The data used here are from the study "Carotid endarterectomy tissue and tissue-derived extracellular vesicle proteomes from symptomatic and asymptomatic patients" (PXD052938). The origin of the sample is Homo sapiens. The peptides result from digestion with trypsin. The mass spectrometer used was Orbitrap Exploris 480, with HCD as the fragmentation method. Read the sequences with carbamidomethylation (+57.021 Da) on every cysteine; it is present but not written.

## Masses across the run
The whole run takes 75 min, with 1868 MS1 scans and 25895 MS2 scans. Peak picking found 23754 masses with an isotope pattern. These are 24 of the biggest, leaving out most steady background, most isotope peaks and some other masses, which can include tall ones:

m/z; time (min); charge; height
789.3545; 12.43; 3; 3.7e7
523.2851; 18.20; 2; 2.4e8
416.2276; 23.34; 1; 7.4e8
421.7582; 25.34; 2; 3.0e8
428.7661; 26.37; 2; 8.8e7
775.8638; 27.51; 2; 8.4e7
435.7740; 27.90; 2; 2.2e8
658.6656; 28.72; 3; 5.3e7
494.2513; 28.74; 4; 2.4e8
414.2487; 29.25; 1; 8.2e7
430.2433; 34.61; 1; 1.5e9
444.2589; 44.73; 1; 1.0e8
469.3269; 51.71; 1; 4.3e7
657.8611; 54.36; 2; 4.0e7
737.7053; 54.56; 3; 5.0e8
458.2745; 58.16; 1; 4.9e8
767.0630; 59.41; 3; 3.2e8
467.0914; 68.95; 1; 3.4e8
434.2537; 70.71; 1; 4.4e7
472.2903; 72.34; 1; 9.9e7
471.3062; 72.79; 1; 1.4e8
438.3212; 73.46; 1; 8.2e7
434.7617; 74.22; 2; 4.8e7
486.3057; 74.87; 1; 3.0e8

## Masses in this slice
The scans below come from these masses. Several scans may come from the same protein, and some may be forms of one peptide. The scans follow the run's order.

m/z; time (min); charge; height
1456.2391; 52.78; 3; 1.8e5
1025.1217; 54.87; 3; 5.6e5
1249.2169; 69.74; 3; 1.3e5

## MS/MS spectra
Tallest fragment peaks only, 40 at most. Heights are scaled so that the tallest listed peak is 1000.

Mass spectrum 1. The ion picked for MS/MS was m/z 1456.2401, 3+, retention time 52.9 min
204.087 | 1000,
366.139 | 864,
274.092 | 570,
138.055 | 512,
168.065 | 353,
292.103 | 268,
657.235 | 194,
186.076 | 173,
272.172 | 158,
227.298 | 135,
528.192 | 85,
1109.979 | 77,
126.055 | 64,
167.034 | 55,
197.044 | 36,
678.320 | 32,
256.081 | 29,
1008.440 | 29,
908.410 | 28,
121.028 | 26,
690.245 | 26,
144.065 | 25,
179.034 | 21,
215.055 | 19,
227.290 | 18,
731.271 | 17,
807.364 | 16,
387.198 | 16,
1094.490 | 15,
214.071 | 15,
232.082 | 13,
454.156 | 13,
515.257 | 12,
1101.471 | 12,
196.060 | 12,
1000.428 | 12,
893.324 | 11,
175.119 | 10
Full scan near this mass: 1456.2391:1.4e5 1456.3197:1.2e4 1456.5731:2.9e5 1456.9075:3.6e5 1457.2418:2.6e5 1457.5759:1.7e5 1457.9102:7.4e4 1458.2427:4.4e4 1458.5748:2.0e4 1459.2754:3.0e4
Assigned peaks:
175.119 y1 +R
272.172 y2 +P
387.198 y3 +D
515.257 y4 +Q
678.320 y5 +Y
807.364 y6 +E
908.410 y7 +T
1094.490 y8 +W
138.055 HexNAc fragment oxonium
144.065 HexNAc fragment oxonium
168.065 HexNAc-2H2O oxonium
186.076 HexNAc-H2O oxonium
204.087 HexNAc oxonium
366.139 HexHexNAc oxonium
528.192 Hex2HexNAc oxonium
1008.440 Y0^2
1109.979 Y1^2
Putative IDs:
* VAYSNDSANWTEYQDPR plus an N-glycan near 2351 Da; its composition is open [high]
Protein: Lactadherin (MFGE8, Q08431)

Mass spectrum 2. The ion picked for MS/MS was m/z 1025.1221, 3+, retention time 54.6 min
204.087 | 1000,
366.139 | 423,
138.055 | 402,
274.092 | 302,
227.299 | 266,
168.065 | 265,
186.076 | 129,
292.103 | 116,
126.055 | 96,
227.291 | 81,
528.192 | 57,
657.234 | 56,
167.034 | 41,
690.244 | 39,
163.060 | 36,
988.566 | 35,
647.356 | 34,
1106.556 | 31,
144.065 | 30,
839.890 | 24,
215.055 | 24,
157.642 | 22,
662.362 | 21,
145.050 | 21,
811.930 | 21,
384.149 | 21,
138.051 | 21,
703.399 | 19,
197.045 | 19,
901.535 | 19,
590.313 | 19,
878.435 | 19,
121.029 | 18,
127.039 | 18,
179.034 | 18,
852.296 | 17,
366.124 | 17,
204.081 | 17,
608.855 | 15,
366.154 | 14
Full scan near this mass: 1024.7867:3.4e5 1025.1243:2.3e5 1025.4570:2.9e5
Assigned peaks: -
Putative IDs: unidentified

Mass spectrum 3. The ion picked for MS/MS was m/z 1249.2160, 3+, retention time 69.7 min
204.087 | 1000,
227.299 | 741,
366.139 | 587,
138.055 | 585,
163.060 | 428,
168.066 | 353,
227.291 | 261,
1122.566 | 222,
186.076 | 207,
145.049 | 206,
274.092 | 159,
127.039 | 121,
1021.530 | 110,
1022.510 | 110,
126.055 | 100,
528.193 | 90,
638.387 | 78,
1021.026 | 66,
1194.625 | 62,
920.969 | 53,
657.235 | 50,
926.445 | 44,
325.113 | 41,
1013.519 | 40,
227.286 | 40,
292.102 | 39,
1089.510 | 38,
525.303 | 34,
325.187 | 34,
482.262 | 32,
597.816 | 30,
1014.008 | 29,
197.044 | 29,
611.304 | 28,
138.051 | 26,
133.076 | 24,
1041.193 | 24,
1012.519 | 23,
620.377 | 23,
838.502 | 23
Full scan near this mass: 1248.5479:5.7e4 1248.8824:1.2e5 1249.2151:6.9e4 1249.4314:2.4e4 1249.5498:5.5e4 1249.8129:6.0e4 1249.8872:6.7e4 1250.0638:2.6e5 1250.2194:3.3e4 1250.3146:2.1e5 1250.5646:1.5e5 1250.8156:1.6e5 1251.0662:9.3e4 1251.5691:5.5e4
Assigned peaks:
482.262 y4
611.304 y5 +E
926.445 y8 +SLD
1089.510 y9 +Y
920.969 y16^2
525.303 b5
638.387 b6 +I
838.502 b8 +SL
620.377 b6-18
138.055 HexNAc fragment oxonium
168.066 HexNAc-2H2O oxonium
186.076 HexNAc-H2O oxonium
204.087 HexNAc oxonium
366.139 HexHexNAc oxonium
528.193 Hex2HexNAc oxonium
1021.026 Y0^2
1122.566 Y1^2
325.187 int(PIN)
1021.530 Y0^2 isotope
Putative IDs:
* LSPINISLNYSLDESTFK carrying about 1703 Da of N-glycan of unsettled composition, taking the precursor as the M+2 isotope peak [high]
Protein: Integrin alpha-8 (ITGA8, P53708)

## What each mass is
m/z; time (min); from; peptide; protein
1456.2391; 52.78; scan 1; VAYSNDSANWTEYQDPR plus an N-glycan near 2351 Da; its composition is open; MFGE8
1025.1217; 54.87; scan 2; unlabelled; -
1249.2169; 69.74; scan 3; LSPINISLNYSLDESTFK with an N-glycan of about 1703 Da, composition not settled, taking the precursor as the M+2 isotope peak; ITGA8